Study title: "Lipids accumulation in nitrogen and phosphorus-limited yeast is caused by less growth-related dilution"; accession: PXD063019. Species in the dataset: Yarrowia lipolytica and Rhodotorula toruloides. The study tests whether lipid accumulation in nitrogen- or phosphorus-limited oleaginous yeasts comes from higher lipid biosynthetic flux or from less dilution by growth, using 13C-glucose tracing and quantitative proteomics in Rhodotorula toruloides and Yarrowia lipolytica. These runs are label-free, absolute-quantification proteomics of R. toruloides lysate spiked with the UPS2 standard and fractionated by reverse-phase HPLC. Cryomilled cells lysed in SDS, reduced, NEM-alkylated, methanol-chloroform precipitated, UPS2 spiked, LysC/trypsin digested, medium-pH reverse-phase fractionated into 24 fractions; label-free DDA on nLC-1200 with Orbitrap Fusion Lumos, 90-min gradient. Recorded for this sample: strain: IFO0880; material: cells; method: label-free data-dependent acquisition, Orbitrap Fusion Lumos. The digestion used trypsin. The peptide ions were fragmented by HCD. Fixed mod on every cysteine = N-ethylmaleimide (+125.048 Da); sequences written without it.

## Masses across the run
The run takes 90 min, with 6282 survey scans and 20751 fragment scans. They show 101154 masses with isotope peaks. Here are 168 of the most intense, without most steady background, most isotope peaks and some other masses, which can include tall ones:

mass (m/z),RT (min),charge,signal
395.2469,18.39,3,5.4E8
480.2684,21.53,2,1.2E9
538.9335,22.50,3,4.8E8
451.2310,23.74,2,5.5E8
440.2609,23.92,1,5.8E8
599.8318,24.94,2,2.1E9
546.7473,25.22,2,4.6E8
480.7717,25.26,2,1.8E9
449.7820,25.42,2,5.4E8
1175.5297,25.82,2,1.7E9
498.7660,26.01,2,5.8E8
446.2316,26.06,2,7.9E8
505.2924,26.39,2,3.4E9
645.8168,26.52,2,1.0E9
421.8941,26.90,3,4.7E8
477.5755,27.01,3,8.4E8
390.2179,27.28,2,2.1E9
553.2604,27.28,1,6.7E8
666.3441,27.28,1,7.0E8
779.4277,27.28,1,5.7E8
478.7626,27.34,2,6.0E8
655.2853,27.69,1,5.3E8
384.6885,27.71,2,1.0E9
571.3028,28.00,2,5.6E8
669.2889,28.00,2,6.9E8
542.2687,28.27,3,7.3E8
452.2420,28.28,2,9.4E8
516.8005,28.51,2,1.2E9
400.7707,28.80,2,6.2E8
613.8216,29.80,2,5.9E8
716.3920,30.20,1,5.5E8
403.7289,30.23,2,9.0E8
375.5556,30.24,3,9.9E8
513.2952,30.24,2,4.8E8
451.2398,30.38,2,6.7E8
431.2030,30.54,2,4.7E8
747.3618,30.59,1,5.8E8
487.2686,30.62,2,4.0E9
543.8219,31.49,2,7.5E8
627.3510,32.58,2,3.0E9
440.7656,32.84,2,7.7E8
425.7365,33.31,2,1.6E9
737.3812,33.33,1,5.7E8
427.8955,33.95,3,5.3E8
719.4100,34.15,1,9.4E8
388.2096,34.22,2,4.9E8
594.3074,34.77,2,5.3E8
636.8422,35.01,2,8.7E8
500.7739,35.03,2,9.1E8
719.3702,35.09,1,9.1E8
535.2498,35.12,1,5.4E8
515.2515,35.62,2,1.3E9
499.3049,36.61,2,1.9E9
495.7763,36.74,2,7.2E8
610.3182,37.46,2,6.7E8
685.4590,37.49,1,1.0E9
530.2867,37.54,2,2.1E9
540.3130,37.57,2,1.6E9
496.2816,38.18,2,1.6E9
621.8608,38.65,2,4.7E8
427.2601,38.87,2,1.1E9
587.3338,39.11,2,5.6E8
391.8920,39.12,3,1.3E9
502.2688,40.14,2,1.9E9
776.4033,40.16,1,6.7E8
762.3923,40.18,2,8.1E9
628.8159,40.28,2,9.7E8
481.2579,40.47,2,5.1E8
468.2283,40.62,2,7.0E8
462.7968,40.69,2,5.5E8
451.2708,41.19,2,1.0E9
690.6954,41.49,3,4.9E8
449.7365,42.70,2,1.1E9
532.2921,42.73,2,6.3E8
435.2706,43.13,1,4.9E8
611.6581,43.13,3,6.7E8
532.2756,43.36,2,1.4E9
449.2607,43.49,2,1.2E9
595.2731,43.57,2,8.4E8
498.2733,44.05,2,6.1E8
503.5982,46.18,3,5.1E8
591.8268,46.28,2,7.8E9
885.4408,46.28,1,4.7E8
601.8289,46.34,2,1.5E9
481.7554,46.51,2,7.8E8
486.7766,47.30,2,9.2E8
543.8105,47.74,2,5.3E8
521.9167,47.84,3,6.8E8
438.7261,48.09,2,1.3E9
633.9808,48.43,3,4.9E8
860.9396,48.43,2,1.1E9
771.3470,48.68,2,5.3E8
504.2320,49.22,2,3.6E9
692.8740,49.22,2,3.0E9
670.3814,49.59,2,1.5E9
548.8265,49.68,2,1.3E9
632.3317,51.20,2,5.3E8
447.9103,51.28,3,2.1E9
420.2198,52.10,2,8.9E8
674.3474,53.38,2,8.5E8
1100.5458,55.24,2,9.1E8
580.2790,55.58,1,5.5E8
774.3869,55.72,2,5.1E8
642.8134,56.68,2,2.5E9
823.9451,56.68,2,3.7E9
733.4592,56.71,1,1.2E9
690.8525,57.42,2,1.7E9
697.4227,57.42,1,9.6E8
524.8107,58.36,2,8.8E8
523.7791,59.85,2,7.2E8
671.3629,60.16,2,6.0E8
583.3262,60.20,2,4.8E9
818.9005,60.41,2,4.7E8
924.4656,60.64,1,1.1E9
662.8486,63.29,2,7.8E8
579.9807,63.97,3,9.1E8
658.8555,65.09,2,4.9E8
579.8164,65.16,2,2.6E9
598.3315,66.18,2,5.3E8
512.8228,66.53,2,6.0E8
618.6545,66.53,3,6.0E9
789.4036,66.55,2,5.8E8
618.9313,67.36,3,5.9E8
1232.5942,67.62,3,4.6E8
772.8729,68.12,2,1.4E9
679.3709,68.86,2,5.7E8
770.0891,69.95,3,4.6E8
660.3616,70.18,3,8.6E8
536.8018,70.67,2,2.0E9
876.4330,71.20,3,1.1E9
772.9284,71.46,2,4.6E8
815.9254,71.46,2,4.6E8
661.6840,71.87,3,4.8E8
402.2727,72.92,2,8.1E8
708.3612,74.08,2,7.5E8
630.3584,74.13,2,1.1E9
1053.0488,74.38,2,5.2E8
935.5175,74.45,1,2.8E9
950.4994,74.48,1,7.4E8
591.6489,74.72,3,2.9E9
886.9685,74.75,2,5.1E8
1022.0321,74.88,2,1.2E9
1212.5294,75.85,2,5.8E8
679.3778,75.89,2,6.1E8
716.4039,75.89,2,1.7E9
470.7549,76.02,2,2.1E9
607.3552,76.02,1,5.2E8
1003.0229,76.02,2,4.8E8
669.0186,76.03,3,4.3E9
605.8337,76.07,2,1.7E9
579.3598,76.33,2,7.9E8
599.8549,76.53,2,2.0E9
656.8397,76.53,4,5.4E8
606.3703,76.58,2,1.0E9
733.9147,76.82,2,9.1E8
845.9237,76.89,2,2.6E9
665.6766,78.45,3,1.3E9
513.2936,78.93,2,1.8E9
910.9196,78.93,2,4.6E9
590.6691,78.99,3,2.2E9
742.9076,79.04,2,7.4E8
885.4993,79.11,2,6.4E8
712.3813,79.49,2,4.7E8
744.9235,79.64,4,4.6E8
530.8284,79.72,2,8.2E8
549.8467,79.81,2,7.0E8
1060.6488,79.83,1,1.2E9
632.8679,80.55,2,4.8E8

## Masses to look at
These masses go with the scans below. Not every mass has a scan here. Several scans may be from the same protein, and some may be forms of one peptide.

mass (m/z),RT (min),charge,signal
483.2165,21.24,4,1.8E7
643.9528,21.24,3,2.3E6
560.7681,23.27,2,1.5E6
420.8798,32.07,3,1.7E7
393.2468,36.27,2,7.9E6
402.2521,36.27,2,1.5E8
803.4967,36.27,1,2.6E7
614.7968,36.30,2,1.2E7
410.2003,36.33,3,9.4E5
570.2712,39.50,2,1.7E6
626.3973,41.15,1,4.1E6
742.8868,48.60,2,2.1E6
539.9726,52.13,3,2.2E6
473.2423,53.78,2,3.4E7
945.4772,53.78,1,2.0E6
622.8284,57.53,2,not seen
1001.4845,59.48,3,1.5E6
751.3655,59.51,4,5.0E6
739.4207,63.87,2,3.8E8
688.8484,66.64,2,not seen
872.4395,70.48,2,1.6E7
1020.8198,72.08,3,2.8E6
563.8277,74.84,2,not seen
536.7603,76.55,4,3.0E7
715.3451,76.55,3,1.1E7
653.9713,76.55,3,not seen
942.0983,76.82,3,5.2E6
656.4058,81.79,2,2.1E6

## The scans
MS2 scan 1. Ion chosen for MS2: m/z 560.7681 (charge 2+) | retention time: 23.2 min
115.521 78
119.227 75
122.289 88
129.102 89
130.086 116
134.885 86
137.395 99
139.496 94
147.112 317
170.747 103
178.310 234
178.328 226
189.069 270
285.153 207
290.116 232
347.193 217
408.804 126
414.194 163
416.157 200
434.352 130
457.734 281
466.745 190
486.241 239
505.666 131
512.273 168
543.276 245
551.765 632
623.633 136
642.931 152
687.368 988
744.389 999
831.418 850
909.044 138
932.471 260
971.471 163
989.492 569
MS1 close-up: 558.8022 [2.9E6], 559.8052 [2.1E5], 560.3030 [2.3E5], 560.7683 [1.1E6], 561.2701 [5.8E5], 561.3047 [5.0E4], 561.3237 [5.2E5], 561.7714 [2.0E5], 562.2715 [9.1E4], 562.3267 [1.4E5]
Rank 1: MGTSGPASDAVK
Confidence: firm
Source protein: BY PROTMAP: gi|472581643|gb|EMS19371.1| zinc finger, PHD-type protein [Rhodosporidium toruloides NP11] (FGENESH: predicted gene_9.509, A0A0K3CKU7)
Fragment assignments:
129.102: y1-H2O
130.086: y1-NH3
147.112: y1
189.069: b2
290.116: b3
416.157: b5-H2O
457.734: y10-H2O++
466.745: y10++
486.241: y11-H2O++
551.765: parent-H2O++
687.368: y7
744.389: y8
831.418: y9
932.471: y10
971.471: y11-H2O
989.492: y11

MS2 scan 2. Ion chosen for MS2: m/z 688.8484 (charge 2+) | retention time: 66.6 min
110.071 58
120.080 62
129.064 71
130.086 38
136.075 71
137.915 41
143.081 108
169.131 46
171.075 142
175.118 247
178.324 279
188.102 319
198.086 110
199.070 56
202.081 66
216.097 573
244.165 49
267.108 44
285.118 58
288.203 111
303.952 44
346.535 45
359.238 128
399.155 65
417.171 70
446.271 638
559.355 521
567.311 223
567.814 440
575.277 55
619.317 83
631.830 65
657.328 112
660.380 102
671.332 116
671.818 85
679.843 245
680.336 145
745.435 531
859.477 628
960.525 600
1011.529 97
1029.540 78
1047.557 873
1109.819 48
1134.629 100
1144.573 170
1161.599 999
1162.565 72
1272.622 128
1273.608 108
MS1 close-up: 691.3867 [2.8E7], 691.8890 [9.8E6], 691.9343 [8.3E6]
Rank 1: NTNSTNWLSALR
Confidence: firm
Source protein: BY PROTMAP: gi|472581643|gb|EMS19371.1| zinc finger, PHD-type protein [Rhodosporidium toruloides NP11] (FGENESH: predicted gene_9.509, A0A0K3CKU7)
Fragment assignments:
175.118: y1
188.102: a2
198.086: b2-H2O
199.070: b2-NH3
202.081: NS internal
216.097: b2
288.203: y2
359.238: y3
417.171: b4
446.271: y4
559.355: y5
631.830: y11++
679.843: parent-H2O++
680.336: parent-NH3++
745.435: y6
859.477: y7
960.525: y8
1029.540: y9-H2O
1047.557: y9
1144.573: y10-NH3
1161.599: y10

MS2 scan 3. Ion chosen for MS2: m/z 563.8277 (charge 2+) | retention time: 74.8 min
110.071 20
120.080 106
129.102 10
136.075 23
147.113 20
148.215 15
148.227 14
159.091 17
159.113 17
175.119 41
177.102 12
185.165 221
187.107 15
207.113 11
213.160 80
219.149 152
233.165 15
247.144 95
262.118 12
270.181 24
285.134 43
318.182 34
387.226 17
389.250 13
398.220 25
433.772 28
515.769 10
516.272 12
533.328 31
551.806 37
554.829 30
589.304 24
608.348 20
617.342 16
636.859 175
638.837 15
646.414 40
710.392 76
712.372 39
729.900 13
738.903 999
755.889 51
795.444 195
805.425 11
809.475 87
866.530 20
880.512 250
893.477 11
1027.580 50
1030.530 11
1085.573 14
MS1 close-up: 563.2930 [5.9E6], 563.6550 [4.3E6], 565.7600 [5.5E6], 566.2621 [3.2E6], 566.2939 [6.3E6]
Rank 1: VFAYLSSVLK
Confidence: firm
Source protein: Putative late endosome to vacuole transport-related protein (AAT19DRAFT_13388, A0A2T0AEC4)
Fragment assignments:
120.080: imm F
129.102: y1-H2O
136.075: imm Y
147.113: y1
219.149: a2
247.144: b2
318.182: b3
387.226: LSSV internal
533.328: y5
554.829: parent-H2O++
646.414: y6
809.475: y7
880.512: y8
1027.580: y9

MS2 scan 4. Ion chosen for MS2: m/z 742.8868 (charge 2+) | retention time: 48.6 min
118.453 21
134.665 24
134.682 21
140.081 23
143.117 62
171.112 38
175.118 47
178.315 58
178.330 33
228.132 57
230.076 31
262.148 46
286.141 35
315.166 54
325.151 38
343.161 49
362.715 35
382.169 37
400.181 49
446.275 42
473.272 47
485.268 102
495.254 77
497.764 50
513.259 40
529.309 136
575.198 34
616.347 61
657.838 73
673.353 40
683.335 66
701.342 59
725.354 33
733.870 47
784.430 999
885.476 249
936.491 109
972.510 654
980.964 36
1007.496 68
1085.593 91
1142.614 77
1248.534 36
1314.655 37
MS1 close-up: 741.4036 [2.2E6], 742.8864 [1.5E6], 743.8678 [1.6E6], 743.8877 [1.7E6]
Rank 1: GLGN(+0.98)GLSTPASPAVSR
Confidence: firm
Source protein: Putative late endosome to vacuole transport-related protein (AAT19DRAFT_13388, A0A2T0AEC4)
Fragment assignments:
143.117: a2
171.112: b2
175.118: y1
228.132: b3
230.076: GN(+0.98)G internal
262.148: y2
286.141: LGN(+0.98) internal
315.166: a4
325.151: b4-H2O
343.161: b4
382.169: b5-H2O
400.181: b5
485.268: a6
495.254: b6-H2O
513.259: b6
529.309: y5
657.838: y14++
673.353: a8
683.335: b8-H2O
701.342: b8
784.430: y8
885.476: y9
972.510: y10
1085.593: y11
1142.614: y12
1314.655: y14

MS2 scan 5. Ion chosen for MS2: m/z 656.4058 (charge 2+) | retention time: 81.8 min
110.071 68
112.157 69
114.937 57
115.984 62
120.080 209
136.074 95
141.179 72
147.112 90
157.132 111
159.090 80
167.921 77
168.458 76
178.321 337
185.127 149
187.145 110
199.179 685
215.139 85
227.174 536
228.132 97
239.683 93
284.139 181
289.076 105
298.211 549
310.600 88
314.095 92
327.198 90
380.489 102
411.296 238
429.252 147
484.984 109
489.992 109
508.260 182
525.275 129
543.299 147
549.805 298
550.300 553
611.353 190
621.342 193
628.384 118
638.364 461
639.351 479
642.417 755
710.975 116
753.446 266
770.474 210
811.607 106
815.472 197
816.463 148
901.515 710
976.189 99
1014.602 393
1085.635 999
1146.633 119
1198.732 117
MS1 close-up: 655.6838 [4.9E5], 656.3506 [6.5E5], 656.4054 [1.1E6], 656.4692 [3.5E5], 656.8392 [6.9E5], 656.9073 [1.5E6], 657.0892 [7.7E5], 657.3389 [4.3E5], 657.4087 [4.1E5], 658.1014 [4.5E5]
Rank 1: ILALMQPATILK
Confidence: firm
Source protein: Putative late endosome to vacuole transport-related protein (AAT19DRAFT_13388, A0A2T0AEC4)
Fragment assignments:
147.112: y1
157.132: LA-CO internal
185.127: LA internal
187.145: TI-CO internal
199.179: a2
215.139: TI internal
227.174: b2
298.211: b3
411.296: b4
429.252: LALM internal
642.417: y6
753.446: y7-NH3
770.474: y7
901.515: y8
1014.602: y9
1085.635: y10

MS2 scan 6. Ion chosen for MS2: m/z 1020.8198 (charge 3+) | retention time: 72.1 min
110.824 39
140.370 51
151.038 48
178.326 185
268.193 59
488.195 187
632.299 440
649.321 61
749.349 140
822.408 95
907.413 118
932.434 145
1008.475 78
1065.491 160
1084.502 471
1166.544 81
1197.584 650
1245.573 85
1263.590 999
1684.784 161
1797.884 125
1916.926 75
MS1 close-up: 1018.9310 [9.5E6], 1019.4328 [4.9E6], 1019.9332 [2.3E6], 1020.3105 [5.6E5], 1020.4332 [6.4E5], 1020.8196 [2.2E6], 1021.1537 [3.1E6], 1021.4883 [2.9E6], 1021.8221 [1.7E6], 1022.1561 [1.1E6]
Rank 1: RSSYTNLFDLPSTSDLPTGTSASNASSAGR
Confidence: good
Source protein: Putative late endosome to vacuole transport-related protein (AAT19DRAFT_13388, A0A2T0AEC4)
Fragment assignments:
488.195: PSTSD internal
632.299: y14++
749.349: y8
822.408: b7
907.413: y10
932.434: y20++
1008.475: y11
1065.491: y12
1084.502: b9
1166.544: y13
1197.584: b10
1245.573: y14-H2O
1263.590: y14
1684.784: b15
1797.884: b16

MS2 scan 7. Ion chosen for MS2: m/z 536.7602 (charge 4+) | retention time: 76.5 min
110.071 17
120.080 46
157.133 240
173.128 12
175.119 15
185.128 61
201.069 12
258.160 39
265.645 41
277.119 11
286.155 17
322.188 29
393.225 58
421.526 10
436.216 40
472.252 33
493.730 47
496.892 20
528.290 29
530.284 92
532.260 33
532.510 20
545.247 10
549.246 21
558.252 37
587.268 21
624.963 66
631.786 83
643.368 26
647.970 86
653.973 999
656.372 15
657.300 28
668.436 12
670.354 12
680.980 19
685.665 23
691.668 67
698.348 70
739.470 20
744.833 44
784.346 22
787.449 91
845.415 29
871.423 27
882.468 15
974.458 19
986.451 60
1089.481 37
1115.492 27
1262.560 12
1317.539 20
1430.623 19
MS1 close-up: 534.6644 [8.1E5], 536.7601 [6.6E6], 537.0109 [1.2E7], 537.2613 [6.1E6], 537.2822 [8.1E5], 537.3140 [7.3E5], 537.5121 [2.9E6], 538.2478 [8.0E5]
Rank 1: ALSLRDPEFEDCLHAFR
Confidence: firm
Source protein: ATP-dependent 6-phosphofructokinase (RHTO0S_03e10418g, A0A061AT57)
Fragment assignments:
110.071: imm H
120.080: imm F
157.133: a2
175.119: y1
185.128: b2
265.645: y4++
277.119: EF internal
322.188: y2
393.225: y3
421.526: y9+++
436.216: y6++
472.252: SLRD internal
493.730: y7++
496.892: y11+++
530.284: y4
532.260: parent-H2O++++
532.510: parent-NH3++++
549.246: y8-H2O++
558.252: y8++
587.268: y13+++
624.963: y14+++
631.786: y9++
643.368: y5
653.973: y15+++
656.372: b6
691.668: y16+++
744.833: y11++
871.423: y6
882.468: b8
986.451: y7
1115.492: y8
1262.560: y9

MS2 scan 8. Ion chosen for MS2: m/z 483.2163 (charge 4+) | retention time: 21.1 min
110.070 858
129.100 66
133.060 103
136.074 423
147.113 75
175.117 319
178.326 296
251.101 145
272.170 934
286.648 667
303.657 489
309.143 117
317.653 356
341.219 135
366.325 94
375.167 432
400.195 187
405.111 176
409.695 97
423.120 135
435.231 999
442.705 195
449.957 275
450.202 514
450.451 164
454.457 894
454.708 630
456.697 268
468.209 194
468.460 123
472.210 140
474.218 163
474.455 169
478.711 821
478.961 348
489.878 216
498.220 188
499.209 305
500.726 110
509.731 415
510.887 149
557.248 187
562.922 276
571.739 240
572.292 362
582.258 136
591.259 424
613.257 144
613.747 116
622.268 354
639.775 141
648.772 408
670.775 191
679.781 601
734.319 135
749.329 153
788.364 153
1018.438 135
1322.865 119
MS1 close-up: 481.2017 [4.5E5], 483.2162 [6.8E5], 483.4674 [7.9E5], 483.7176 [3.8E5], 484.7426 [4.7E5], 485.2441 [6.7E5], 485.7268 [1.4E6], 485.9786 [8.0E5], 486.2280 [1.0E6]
Rank 1: DQRPHDYTETDHYPR
Confidence: firm
Source protein: Chorismate synthase (FGENESH: predicted gene_5.249, A0A0K3CD71)
Fragment assignments:
110.070: imm H
136.074: imm Y
175.117: y1
272.170: y2
286.648: y4++
309.143: b5-NH3++
317.653: b5++
375.167: b6++
400.195: b3
435.231: y3
450.202: y7-H2O++
454.457: y14++++
454.708: y14++++ isotope
456.697: b7++
478.711: parent-H2O++++
478.961: parent-NH3++++
498.220: b8-H2O++
499.209: b12+++
500.726: y8-H2O++
509.731: y8++
510.887: y12+++
562.922: y13+++
571.739: b9++
572.292: y4
582.258: y9-H2O++
591.259: y9++
613.257: b10-H2O++
613.747: b10-NH3++
622.268: b10++
639.775: y10-H2O++
648.772: y10++
670.775: b11-H2O++
679.781: b11++
749.329: b6
788.364: y6
1018.438: y8

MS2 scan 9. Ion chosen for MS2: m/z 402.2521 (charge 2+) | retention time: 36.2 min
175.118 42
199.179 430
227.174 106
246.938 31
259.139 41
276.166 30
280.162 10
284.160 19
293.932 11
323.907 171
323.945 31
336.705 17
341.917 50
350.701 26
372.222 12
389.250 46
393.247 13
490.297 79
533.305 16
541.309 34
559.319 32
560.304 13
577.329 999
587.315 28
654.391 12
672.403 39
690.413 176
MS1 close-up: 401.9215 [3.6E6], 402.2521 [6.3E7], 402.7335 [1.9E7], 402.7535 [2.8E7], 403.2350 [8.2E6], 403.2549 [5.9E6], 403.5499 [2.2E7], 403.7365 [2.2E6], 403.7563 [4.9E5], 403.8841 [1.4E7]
Rank 1: LLSTITR
Confidence: firm
Source protein: Chorismate synthase (FGENESH: predicted gene_5.249, A0A0K3CD71)
Fragment assignments:
175.118: y1
199.179: a2
227.174: b2
259.139: y2-NH3
276.166: y2
280.162: y5-H2O++
336.705: y6-H2O++
372.222: y3-NH3
389.250: y3
393.247: parent-H2O++
490.297: y4
559.319: y5-H2O
560.304: y5-NH3
577.329: y5
672.403: y6-H2O
690.413: y6

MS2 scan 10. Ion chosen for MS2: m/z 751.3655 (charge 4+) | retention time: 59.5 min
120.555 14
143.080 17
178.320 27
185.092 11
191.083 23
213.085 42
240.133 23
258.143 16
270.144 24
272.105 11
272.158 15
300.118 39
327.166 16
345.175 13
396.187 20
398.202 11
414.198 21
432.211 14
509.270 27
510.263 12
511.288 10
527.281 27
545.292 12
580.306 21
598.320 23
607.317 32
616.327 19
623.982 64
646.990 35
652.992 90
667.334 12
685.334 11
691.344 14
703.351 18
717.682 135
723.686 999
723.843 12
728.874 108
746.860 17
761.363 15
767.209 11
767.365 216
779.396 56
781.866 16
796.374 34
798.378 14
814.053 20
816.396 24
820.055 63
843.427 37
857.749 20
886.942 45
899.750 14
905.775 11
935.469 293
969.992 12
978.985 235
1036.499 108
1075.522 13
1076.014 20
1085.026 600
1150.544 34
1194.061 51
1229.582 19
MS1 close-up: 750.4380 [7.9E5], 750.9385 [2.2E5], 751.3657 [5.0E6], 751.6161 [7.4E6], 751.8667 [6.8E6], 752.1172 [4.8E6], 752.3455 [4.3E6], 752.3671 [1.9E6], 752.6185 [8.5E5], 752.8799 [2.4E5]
Rank 1: SSLGSLASMPDSPSQTPQRPSFHPTFSR
Confidence: firm
Source protein: Putative late endosome to vacuole transport-related protein (AAT19DRAFT_13388, A0A2T0AEC4)
Fragment assignments:
185.092: SP internal
213.085: PD internal
240.133: SLG-H2O internal
258.143: SLG internal
270.144: b3-H2O
272.158: SLA internal
300.118: PDS internal
327.166: b4-H2O
345.175: b4
414.198: b5-H2O
432.211: b5
510.263: y4
527.281: b6-H2O
545.292: b6
598.320: b7-H2O
607.317: y5
616.327: b7
623.982: y16+++
652.992: y17+++
723.686: y19+++
728.874: y12++
746.860: parent-H2O++++
767.365: y20+++
779.396: y13++
796.374: y21+++
816.396: b9-H2O
820.055: y22+++
843.427: y14++
857.749: y23+++
886.942: y15++
905.775: y25+++
935.469: y16++
978.985: y17++
1036.499: y18++
1075.522: y9
1076.014: y19-H2O++
1085.026: y19++
1150.544: y20++
1194.061: y21++
1229.582: y22++

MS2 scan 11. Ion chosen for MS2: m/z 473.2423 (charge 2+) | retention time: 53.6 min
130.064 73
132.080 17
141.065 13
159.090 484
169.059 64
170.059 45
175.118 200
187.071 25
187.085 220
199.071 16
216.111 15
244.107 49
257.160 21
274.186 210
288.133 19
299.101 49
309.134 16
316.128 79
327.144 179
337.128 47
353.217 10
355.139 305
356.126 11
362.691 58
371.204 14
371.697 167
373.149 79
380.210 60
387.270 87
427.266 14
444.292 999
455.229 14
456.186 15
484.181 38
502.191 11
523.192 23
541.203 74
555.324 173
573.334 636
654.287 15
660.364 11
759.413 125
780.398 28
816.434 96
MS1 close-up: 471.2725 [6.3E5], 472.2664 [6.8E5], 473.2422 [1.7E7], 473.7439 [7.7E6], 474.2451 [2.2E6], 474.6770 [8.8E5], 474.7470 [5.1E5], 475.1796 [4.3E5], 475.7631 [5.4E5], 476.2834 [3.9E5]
Rank 1: EGWEGLVR
Confidence: firm
Source protein: ATP-dependent 6-phosphofructokinase (RHTO0S_03e10418g, A0A061AT57)
Fragment assignments:
159.090: imm W
169.059: b2-H2O
175.118: y1
187.071: b2
216.111: GW-CO internal
244.107: GW internal
257.160: y2-NH3
274.186: y2
288.133: WE-CO internal
316.128: WE internal
355.139: b3-H2O
371.204: y6-H2O++
371.697: y6-NH3++
373.149: b3
380.210: y6++
387.270: y3
427.266: y4-NH3
444.292: y4
484.181: b4-H2O
502.191: b4
541.203: b5-H2O
555.324: y5-H2O
573.334: y5
654.287: b6-H2O
759.413: y6
816.434: y7

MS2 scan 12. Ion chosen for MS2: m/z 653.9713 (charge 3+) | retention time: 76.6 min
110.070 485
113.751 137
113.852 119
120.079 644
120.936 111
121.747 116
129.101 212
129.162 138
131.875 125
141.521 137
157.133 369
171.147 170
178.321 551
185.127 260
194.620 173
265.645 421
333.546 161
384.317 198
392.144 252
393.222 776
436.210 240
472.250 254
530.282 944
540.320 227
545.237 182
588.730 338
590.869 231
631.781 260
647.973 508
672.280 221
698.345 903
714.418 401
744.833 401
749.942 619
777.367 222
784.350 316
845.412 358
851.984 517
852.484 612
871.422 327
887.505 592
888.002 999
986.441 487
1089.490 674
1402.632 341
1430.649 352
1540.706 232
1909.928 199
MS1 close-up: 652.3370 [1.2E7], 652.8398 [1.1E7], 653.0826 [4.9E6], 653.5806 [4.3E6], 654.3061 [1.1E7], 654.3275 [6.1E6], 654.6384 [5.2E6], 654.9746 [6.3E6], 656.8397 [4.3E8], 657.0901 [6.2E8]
Compared with scan 7, the neutral mass is about 184.12 Da lighter. The peaks in common include scan 7's y3, y4, y4++, y6, y6++, y7, y9++ and y11++. Shifted by that mass: that scan's b6 to 472.250 (b4 here), b8 to 698.345 (b6 here).
Rank 1: SLRDPEFEDCLHAFR
Confidence: firm
Source protein: ATP-dependent 6-phosphofructokinase (RHTO0S_03e10418g, A0A061AT57)
Fragment assignments:
110.070: imm H
120.079: imm F
265.645: y4++
392.144: FED internal
393.222: y3
436.210: y6++
472.250: b4
530.282: y4
545.237: b9++
631.781: y9++
647.973: parent-H2O+++
698.345: b6
744.833: y11++
784.350: b12++
845.412: b7
871.422: y6
986.441: y7
1089.490: b9
1402.632: a11
1430.649: b11

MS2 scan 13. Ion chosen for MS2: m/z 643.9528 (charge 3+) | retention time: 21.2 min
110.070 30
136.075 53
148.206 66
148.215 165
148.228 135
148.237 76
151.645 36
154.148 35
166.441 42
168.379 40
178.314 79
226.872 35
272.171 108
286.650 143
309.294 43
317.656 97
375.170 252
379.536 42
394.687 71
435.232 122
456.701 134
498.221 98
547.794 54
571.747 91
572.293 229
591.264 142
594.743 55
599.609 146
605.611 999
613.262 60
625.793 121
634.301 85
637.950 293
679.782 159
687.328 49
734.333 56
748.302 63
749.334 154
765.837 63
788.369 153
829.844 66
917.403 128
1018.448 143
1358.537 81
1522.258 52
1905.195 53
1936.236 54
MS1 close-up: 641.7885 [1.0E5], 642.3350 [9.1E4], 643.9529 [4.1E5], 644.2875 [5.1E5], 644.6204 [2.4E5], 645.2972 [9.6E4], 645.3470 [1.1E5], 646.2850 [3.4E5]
The same neutral mass as scan 8, at another charge and at about the same time. Shared peaks include that scan's b11++, y2, y3, y4, y4++, y6, y8 and y9++.
Rank 1: DQRPHDYTETDHYPR
Confidence: firm
Source protein: Chorismate synthase (FGENESH: predicted gene_5.249, A0A0K3CD71)
Fragment assignments:
110.070: imm H
136.075: imm Y
272.171: y2
286.650: y4++
317.656: b5++
375.170: b6++
394.687: y6++
435.232: y3
456.701: b7++
498.221: b8-H2O++
571.747: b9++
572.293: y4
591.264: y9++
605.611: y14+++
613.262: b10-H2O++
634.301: b5
637.950: parent-H2O+++
679.782: b11++
687.328: y5
749.334: b6
765.837: y12++
788.369: y6
829.844: b13++
917.403: y7
1018.448: y8

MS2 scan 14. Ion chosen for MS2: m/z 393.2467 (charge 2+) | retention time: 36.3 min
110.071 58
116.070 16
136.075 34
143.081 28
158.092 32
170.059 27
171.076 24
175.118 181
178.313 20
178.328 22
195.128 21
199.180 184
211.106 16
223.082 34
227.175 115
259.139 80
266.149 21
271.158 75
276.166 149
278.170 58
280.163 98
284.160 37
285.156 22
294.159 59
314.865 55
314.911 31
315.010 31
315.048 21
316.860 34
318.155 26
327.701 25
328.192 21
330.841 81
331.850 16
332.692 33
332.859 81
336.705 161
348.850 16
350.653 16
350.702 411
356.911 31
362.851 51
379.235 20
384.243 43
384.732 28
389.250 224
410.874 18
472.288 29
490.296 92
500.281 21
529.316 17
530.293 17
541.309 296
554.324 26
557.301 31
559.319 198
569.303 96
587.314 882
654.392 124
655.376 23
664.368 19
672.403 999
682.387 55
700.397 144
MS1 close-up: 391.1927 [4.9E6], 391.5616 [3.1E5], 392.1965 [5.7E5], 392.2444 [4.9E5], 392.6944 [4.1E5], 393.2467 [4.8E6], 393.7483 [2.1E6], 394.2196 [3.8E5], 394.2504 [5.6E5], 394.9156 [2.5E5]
Compared with scan 9, this peptide measures about 18.01 Da lighter. Shared peaks include that scan's b2, y1, y2, y3 and y4. Moved by the same mass: that scan's y5 to 559.319, y6 to 672.403.
Rank 1: LLS(-18.01)TITR
Confidence: fair
Not ruled out: LLST(-18.01)ITR, speculative
Localization is not certain.
Source protein: Chorismate synthase (FGENESH: predicted gene_5.249, A0A0K3CD71)
Fragment assignments, taking the likeliest candidate:
143.081: S(-18.01)T-CO internal
158.092: y1-NH3
171.076: S(-18.01)T internal
175.118: y1
199.180: a2
227.175: b2
259.139: y2-NH3
266.149: LS(-18.01)T-H2O internal
271.158: y5-H2O++
276.166: y2
280.163: y5++
284.160: LS(-18.01)T internal
327.701: y6-H2O++
328.192: y6-NH3++
336.705: y6++
379.235: b4-H2O
384.243: parent-H2O++
384.732: parent-NH3++
389.250: y3
472.288: y4-H2O
490.296: y4
541.309: y5-H2O
559.319: y5
654.392: y6-H2O
655.376: y6-NH3
672.403: y6

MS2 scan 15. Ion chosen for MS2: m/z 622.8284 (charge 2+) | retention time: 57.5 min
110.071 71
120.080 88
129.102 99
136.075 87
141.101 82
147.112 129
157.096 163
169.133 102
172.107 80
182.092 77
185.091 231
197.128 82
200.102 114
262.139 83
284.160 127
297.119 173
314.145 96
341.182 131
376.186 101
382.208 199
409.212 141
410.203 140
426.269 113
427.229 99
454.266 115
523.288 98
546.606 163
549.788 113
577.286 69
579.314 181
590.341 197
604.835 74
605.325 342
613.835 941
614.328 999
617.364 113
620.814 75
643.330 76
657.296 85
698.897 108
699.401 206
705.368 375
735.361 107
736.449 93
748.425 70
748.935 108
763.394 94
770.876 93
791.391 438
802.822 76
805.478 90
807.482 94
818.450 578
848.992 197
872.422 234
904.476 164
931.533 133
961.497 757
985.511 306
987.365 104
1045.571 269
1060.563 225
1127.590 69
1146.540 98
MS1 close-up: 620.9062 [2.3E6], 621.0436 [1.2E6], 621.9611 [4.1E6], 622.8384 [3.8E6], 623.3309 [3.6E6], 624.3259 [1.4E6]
Rank 1: SPVGLGEPVFDK
Confidence: firm
Source protein: Chorismate synthase (FGENESH: predicted gene_5.249, A0A0K3CD71)
Fragment assignments:
120.080: imm F
129.102: y1-H2O
147.112: y1
157.096: a2
169.133: PV-CO internal
185.091: b2
197.128: PV internal
262.139: y2
284.160: b3
341.182: b4
409.212: y3
426.269: a5
454.266: b5
579.314: y11++
605.325: y5
791.391: y7
904.476: y8
961.497: y9
1060.563: y10

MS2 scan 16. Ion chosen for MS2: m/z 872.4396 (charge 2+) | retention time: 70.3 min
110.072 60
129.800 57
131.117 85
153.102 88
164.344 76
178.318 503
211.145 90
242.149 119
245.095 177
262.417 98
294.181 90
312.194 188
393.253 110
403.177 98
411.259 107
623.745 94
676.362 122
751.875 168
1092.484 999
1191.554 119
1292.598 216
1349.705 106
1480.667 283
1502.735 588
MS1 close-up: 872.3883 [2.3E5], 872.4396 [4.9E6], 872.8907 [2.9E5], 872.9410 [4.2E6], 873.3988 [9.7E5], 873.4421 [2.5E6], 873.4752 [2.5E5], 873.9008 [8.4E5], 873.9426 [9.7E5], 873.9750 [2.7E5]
Rank 1: LQPLTVPVNTYDCR
Confidence: good
Source protein: DUF7707 domain-containing protein (Rt10032_c10g4276, A0A511KIQ9)
Fragment assignments:
211.145: PL internal
242.149: b2
294.181: PLT-H2O internal
312.194: PLT internal
403.177: y2
411.259: PLTV internal
751.875: y12++
1092.484: y8
1191.554: y9
1292.598: y10
1502.735: y12

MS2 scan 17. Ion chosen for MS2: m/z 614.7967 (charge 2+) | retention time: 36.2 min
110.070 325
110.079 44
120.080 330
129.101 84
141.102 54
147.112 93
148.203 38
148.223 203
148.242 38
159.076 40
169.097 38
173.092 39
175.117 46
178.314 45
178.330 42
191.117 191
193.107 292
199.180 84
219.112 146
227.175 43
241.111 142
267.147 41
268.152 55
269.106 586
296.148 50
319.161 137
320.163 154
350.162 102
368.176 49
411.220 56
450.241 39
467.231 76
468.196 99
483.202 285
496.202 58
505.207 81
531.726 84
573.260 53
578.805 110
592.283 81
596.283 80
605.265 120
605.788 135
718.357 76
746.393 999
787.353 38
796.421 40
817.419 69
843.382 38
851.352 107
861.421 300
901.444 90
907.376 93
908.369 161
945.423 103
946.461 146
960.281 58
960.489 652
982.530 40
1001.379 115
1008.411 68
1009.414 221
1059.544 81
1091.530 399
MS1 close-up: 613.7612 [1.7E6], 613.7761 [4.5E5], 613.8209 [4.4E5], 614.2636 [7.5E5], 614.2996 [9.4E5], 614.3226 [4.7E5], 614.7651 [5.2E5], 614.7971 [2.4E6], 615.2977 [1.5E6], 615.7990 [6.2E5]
Rank 1: HMVDPAQQFR
Confidence: firm
Source protein: BY PROTMAP: gi|472581643|gb|EMS19371.1| zinc finger, PHD-type protein [Rhodosporidium toruloides NP11] (FGENESH: predicted gene_9.509, A0A0K3CKU7)
Fragment assignments:
110.070: imm H
120.080: imm F
141.102: PA-CO internal
169.097: PA internal
175.117: y1
241.111: a2
269.106: b2
350.162: b3-H2O
368.176: b3
450.241: y3
483.202: b4
605.788: parent-H2O++
746.393: y6
861.421: y7
960.489: y8
1091.530: y9

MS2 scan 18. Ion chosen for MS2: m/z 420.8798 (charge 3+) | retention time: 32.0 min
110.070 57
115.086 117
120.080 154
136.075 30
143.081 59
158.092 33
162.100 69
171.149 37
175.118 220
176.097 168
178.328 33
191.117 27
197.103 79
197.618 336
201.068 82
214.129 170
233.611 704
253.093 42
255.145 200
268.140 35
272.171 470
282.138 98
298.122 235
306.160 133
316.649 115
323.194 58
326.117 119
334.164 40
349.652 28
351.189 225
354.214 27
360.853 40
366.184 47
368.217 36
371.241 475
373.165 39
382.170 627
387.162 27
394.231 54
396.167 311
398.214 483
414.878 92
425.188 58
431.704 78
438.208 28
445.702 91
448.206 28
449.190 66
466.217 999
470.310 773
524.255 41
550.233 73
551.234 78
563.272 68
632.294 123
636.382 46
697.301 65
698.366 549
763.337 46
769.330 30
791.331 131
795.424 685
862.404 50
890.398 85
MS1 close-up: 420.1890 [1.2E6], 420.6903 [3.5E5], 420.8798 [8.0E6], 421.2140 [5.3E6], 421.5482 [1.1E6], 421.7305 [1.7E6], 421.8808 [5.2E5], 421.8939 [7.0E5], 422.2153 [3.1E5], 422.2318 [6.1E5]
Rank 1: GRHDPCVVPR
Confidence: firm
Source protein: Chorismate synthase (FGENESH: predicted gene_5.249, A0A0K3CD71)
Fragment assignments:
110.070: imm H
158.092: y1-NH3
175.118: y1
176.097: b3++
197.103: b2-NH3
214.129: b2
233.611: b4++
253.093: HD internal
255.145: y2-NH3
272.171: y2
282.138: b5++
298.122: PC-CO internal
323.194: a3
326.117: PC internal
334.164: b3-NH3
351.189: b3
354.214: y3-NH3
371.241: y3
387.162: b6-H2O++
396.167: b6++
398.214: y6++
414.878: parent-H2O+++
425.188: PCV internal
445.702: b7++
448.206: b4-H2O
449.190: b4-NH3
466.217: b4
470.310: y4
524.255: y8++
563.272: b5
698.366: y5
791.331: b6
795.424: y6
862.404: a7
890.398: b7

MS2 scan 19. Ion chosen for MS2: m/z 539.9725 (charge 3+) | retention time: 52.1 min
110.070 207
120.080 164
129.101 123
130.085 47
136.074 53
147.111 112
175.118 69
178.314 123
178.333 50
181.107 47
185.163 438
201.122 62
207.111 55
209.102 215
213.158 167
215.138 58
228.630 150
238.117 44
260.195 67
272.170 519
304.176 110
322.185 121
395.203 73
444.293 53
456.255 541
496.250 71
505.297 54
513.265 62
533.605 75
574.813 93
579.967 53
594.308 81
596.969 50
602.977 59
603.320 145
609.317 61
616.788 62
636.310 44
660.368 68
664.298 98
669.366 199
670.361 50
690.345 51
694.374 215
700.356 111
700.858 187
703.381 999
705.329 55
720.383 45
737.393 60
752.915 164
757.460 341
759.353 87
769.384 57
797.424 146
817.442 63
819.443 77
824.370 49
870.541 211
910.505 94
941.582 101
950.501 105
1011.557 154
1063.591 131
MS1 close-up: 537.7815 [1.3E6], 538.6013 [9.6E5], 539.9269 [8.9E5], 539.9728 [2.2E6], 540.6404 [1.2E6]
Rank 1: LVSLGHTLQGGVPSPR
Confidence: firm
Source protein: ATP-dependent 6-phosphofructokinase (RHTO0S_03e10418g, A0A061AT57)
Fragment assignments:
110.070: imm H
175.118: y1
185.163: a2
201.122: SL internal
213.158: b2
215.138: TL internal
228.630: y4++
272.170: y2
304.176: b6++
395.203: SLGH internal
456.255: y4
574.813: y11++
594.308: y12-H2O++
603.320: y12++
669.366: y7
694.374: y14-H2O++
703.381: y14++
752.915: y15++
797.424: y8
910.505: y9
1011.557: y10
1063.591: b11

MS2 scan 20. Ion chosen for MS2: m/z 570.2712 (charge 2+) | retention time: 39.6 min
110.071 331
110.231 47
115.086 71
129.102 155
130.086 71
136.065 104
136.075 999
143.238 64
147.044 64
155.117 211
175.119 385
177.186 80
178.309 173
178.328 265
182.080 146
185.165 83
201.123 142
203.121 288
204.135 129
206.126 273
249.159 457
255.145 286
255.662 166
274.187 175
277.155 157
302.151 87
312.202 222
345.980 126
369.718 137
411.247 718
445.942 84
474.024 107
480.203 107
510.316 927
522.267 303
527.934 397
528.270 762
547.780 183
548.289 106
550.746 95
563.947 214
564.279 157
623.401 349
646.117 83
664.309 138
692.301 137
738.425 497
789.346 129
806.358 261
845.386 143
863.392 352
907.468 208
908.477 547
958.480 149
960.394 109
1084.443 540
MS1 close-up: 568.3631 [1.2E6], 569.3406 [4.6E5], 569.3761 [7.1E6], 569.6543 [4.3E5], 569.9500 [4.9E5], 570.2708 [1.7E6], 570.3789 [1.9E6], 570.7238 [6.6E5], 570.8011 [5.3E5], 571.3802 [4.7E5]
Rank 1: unidentified

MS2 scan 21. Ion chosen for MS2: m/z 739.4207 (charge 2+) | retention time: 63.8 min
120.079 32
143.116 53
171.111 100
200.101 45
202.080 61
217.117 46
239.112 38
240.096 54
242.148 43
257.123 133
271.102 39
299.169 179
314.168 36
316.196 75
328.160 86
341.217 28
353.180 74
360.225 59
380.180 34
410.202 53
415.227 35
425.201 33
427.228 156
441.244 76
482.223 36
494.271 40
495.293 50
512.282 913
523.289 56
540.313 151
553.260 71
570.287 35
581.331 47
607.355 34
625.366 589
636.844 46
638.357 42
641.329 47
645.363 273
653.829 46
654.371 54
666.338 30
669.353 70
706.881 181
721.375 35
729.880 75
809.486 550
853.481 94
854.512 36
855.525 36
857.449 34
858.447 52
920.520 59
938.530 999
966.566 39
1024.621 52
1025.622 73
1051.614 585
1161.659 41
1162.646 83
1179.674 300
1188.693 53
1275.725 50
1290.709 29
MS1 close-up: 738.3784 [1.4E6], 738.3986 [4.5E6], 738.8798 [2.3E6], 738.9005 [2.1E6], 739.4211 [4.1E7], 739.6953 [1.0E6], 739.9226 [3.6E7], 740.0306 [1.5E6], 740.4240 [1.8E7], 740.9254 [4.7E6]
Rank 1: VAQQLEAILPGGGPK
Confidence: firm
Source protein: ATP-dependent 6-phosphofructokinase (RHTO0S_03e10418g, A0A061AT57)
Fragment assignments:
143.116: a2
171.111: b2
200.101: AQ internal
242.148: QL internal
257.123: QQ internal
299.169: b3
314.168: LEA internal
328.160: AQQ internal
410.202: b4-NH3
415.227: y5
427.228: b4
441.244: AQQL internal
512.282: y6
523.289: b5-NH3
540.313: b5
581.331: y12-H2O++
625.366: y7
645.363: y13-H2O++
654.371: y13++
669.353: b6
809.486: y9
853.481: b8
920.520: y10-H2O
938.530: y10
966.566: b9
1051.614: y11
1161.659: y12-H2O
1162.646: y12-NH3
1179.674: y12
1290.709: y13-NH3

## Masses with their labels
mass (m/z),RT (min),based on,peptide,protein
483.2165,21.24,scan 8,DQRPHDYTETDHYPR,Chorismate synthase (A0A0K3CD71)
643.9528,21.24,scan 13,DQRPHDYTETDHYPR,Chorismate synthase (A0A0K3CD71)
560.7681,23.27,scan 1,MGTSGPASDAVK,"BY PROTMAP: gi|472581643|gb|EMS19371.1| zinc finger, PHD-type protein [Rhodosporidium toruloides NP11] (A0A0K3CKU7)"
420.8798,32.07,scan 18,GRHDPCVVPR,Chorismate synthase (A0A0K3CD71)
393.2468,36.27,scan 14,LLS(-18.01)TITR (site uncertain),Chorismate synthase (A0A0K3CD71)
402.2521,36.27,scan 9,LLSTITR,Chorismate synthase (A0A0K3CD71)
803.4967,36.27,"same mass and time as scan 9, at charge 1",LLSTITR,Chorismate synthase (A0A0K3CD71)
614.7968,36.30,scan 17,HMVDPAQQFR,"BY PROTMAP: gi|472581643|gb|EMS19371.1| zinc finger, PHD-type protein [Rhodosporidium toruloides NP11] (A0A0K3CKU7)"
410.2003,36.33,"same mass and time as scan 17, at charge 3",HMVDPAQQFR,"BY PROTMAP: gi|472581643|gb|EMS19371.1| zinc finger, PHD-type protein [Rhodosporidium toruloides NP11] (A0A0K3CKU7)"
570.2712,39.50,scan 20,unassigned,-
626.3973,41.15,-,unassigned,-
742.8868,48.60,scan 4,GLGN(+0.98)GLSTPASPAVSR,Putative late endosome to vacuole transport-related protein (A0A2T0AEC4)
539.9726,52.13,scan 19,LVSLGHTLQGGVPSPR,ATP-dependent 6-phosphofructokinase (A0A061AT57)
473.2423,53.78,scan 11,EGWEGLVR,ATP-dependent 6-phosphofructokinase (A0A061AT57)
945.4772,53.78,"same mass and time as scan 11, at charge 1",EGWEGLVR,ATP-dependent 6-phosphofructokinase (A0A061AT57)
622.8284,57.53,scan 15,SPVGLGEPVFDK,Chorismate synthase (A0A0K3CD71)
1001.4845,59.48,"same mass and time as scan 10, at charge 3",SSLGSLASMPDSPSQTPQRPSFHPTFSR,Putative late endosome to vacuole transport-related protein (A0A2T0AEC4)
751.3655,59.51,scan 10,SSLGSLASMPDSPSQTPQRPSFHPTFSR,Putative late endosome to vacuole transport-related protein (A0A2T0AEC4)
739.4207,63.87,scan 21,VAQQLEAILPGGGPK,ATP-dependent 6-phosphofructokinase (A0A061AT57)
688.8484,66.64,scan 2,NTNSTNWLSALR,"BY PROTMAP: gi|472581643|gb|EMS19371.1| zinc finger, PHD-type protein [Rhodosporidium toruloides NP11] (A0A0K3CKU7)"
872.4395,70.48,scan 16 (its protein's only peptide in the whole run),LQPLTVPVNTYDCR,DUF7707 domain-containing protein (A0A511KIQ9) (rests on one peptide)
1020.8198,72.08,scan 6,RSSYTNLFDLPSTSDLPTGTSASNASSAGR,Putative late endosome to vacuole transport-related protein (A0A2T0AEC4)
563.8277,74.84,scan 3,VFAYLSSVLK,Putative late endosome to vacuole transport-related protein (A0A2T0AEC4)
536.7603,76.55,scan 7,ALSLRDPEFEDCLHAFR,ATP-dependent 6-phosphofructokinase (A0A061AT57)
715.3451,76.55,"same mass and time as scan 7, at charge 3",ALSLRDPEFEDCLHAFR,ATP-dependent 6-phosphofructokinase (A0A061AT57)
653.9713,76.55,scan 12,SLRDPEFEDCLHAFR,ATP-dependent 6-phosphofructokinase (A0A061AT57)
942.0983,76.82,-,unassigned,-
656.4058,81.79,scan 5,ILALMQPATILK,Putative late endosome to vacuole transport-related protein (A0A2T0AEC4)

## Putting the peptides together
- Scans 1, 2 and 17: 3 peptides of BY PROTMAP: gi|472581643|gb|EMS19371.1| zinc finger, PHD-type protein [Rhodosporidium toruloides NP11] (FGENESH: predicted gene_9.509, A0A0K3CKU7). These scans cover residues 75-86, 310-319 and 436-447 of its 971 residues.
- Scans 3, 4, 5, 6 and 10: 5 peptides of Putative late endosome to vacuole transport-related protein (AAT19DRAFT_13388, A0A2T0AEC4). These scans cover residues 142-157, 181-208, 267-296, 825-836 and 1085-1094 of its 1809 residues.
- Scans 7, 11, 12, 19 and 21: 5 peptides of ATP-dependent 6-phosphofructokinase (RHTO0S_03e10418g, A0A061AT57). These scans cover residues 9-23, 91-98, 465-481 and 757-772 of its 871 residues.
- Scans 8, 9, 13, 14, 15 and 18: 4 peptides of Chorismate synthase (FGENESH: predicted gene_5.249, A0A0K3CD71). These scans cover residues 87-101, 180-186, 230-241 and 339-348 of its 410 residues.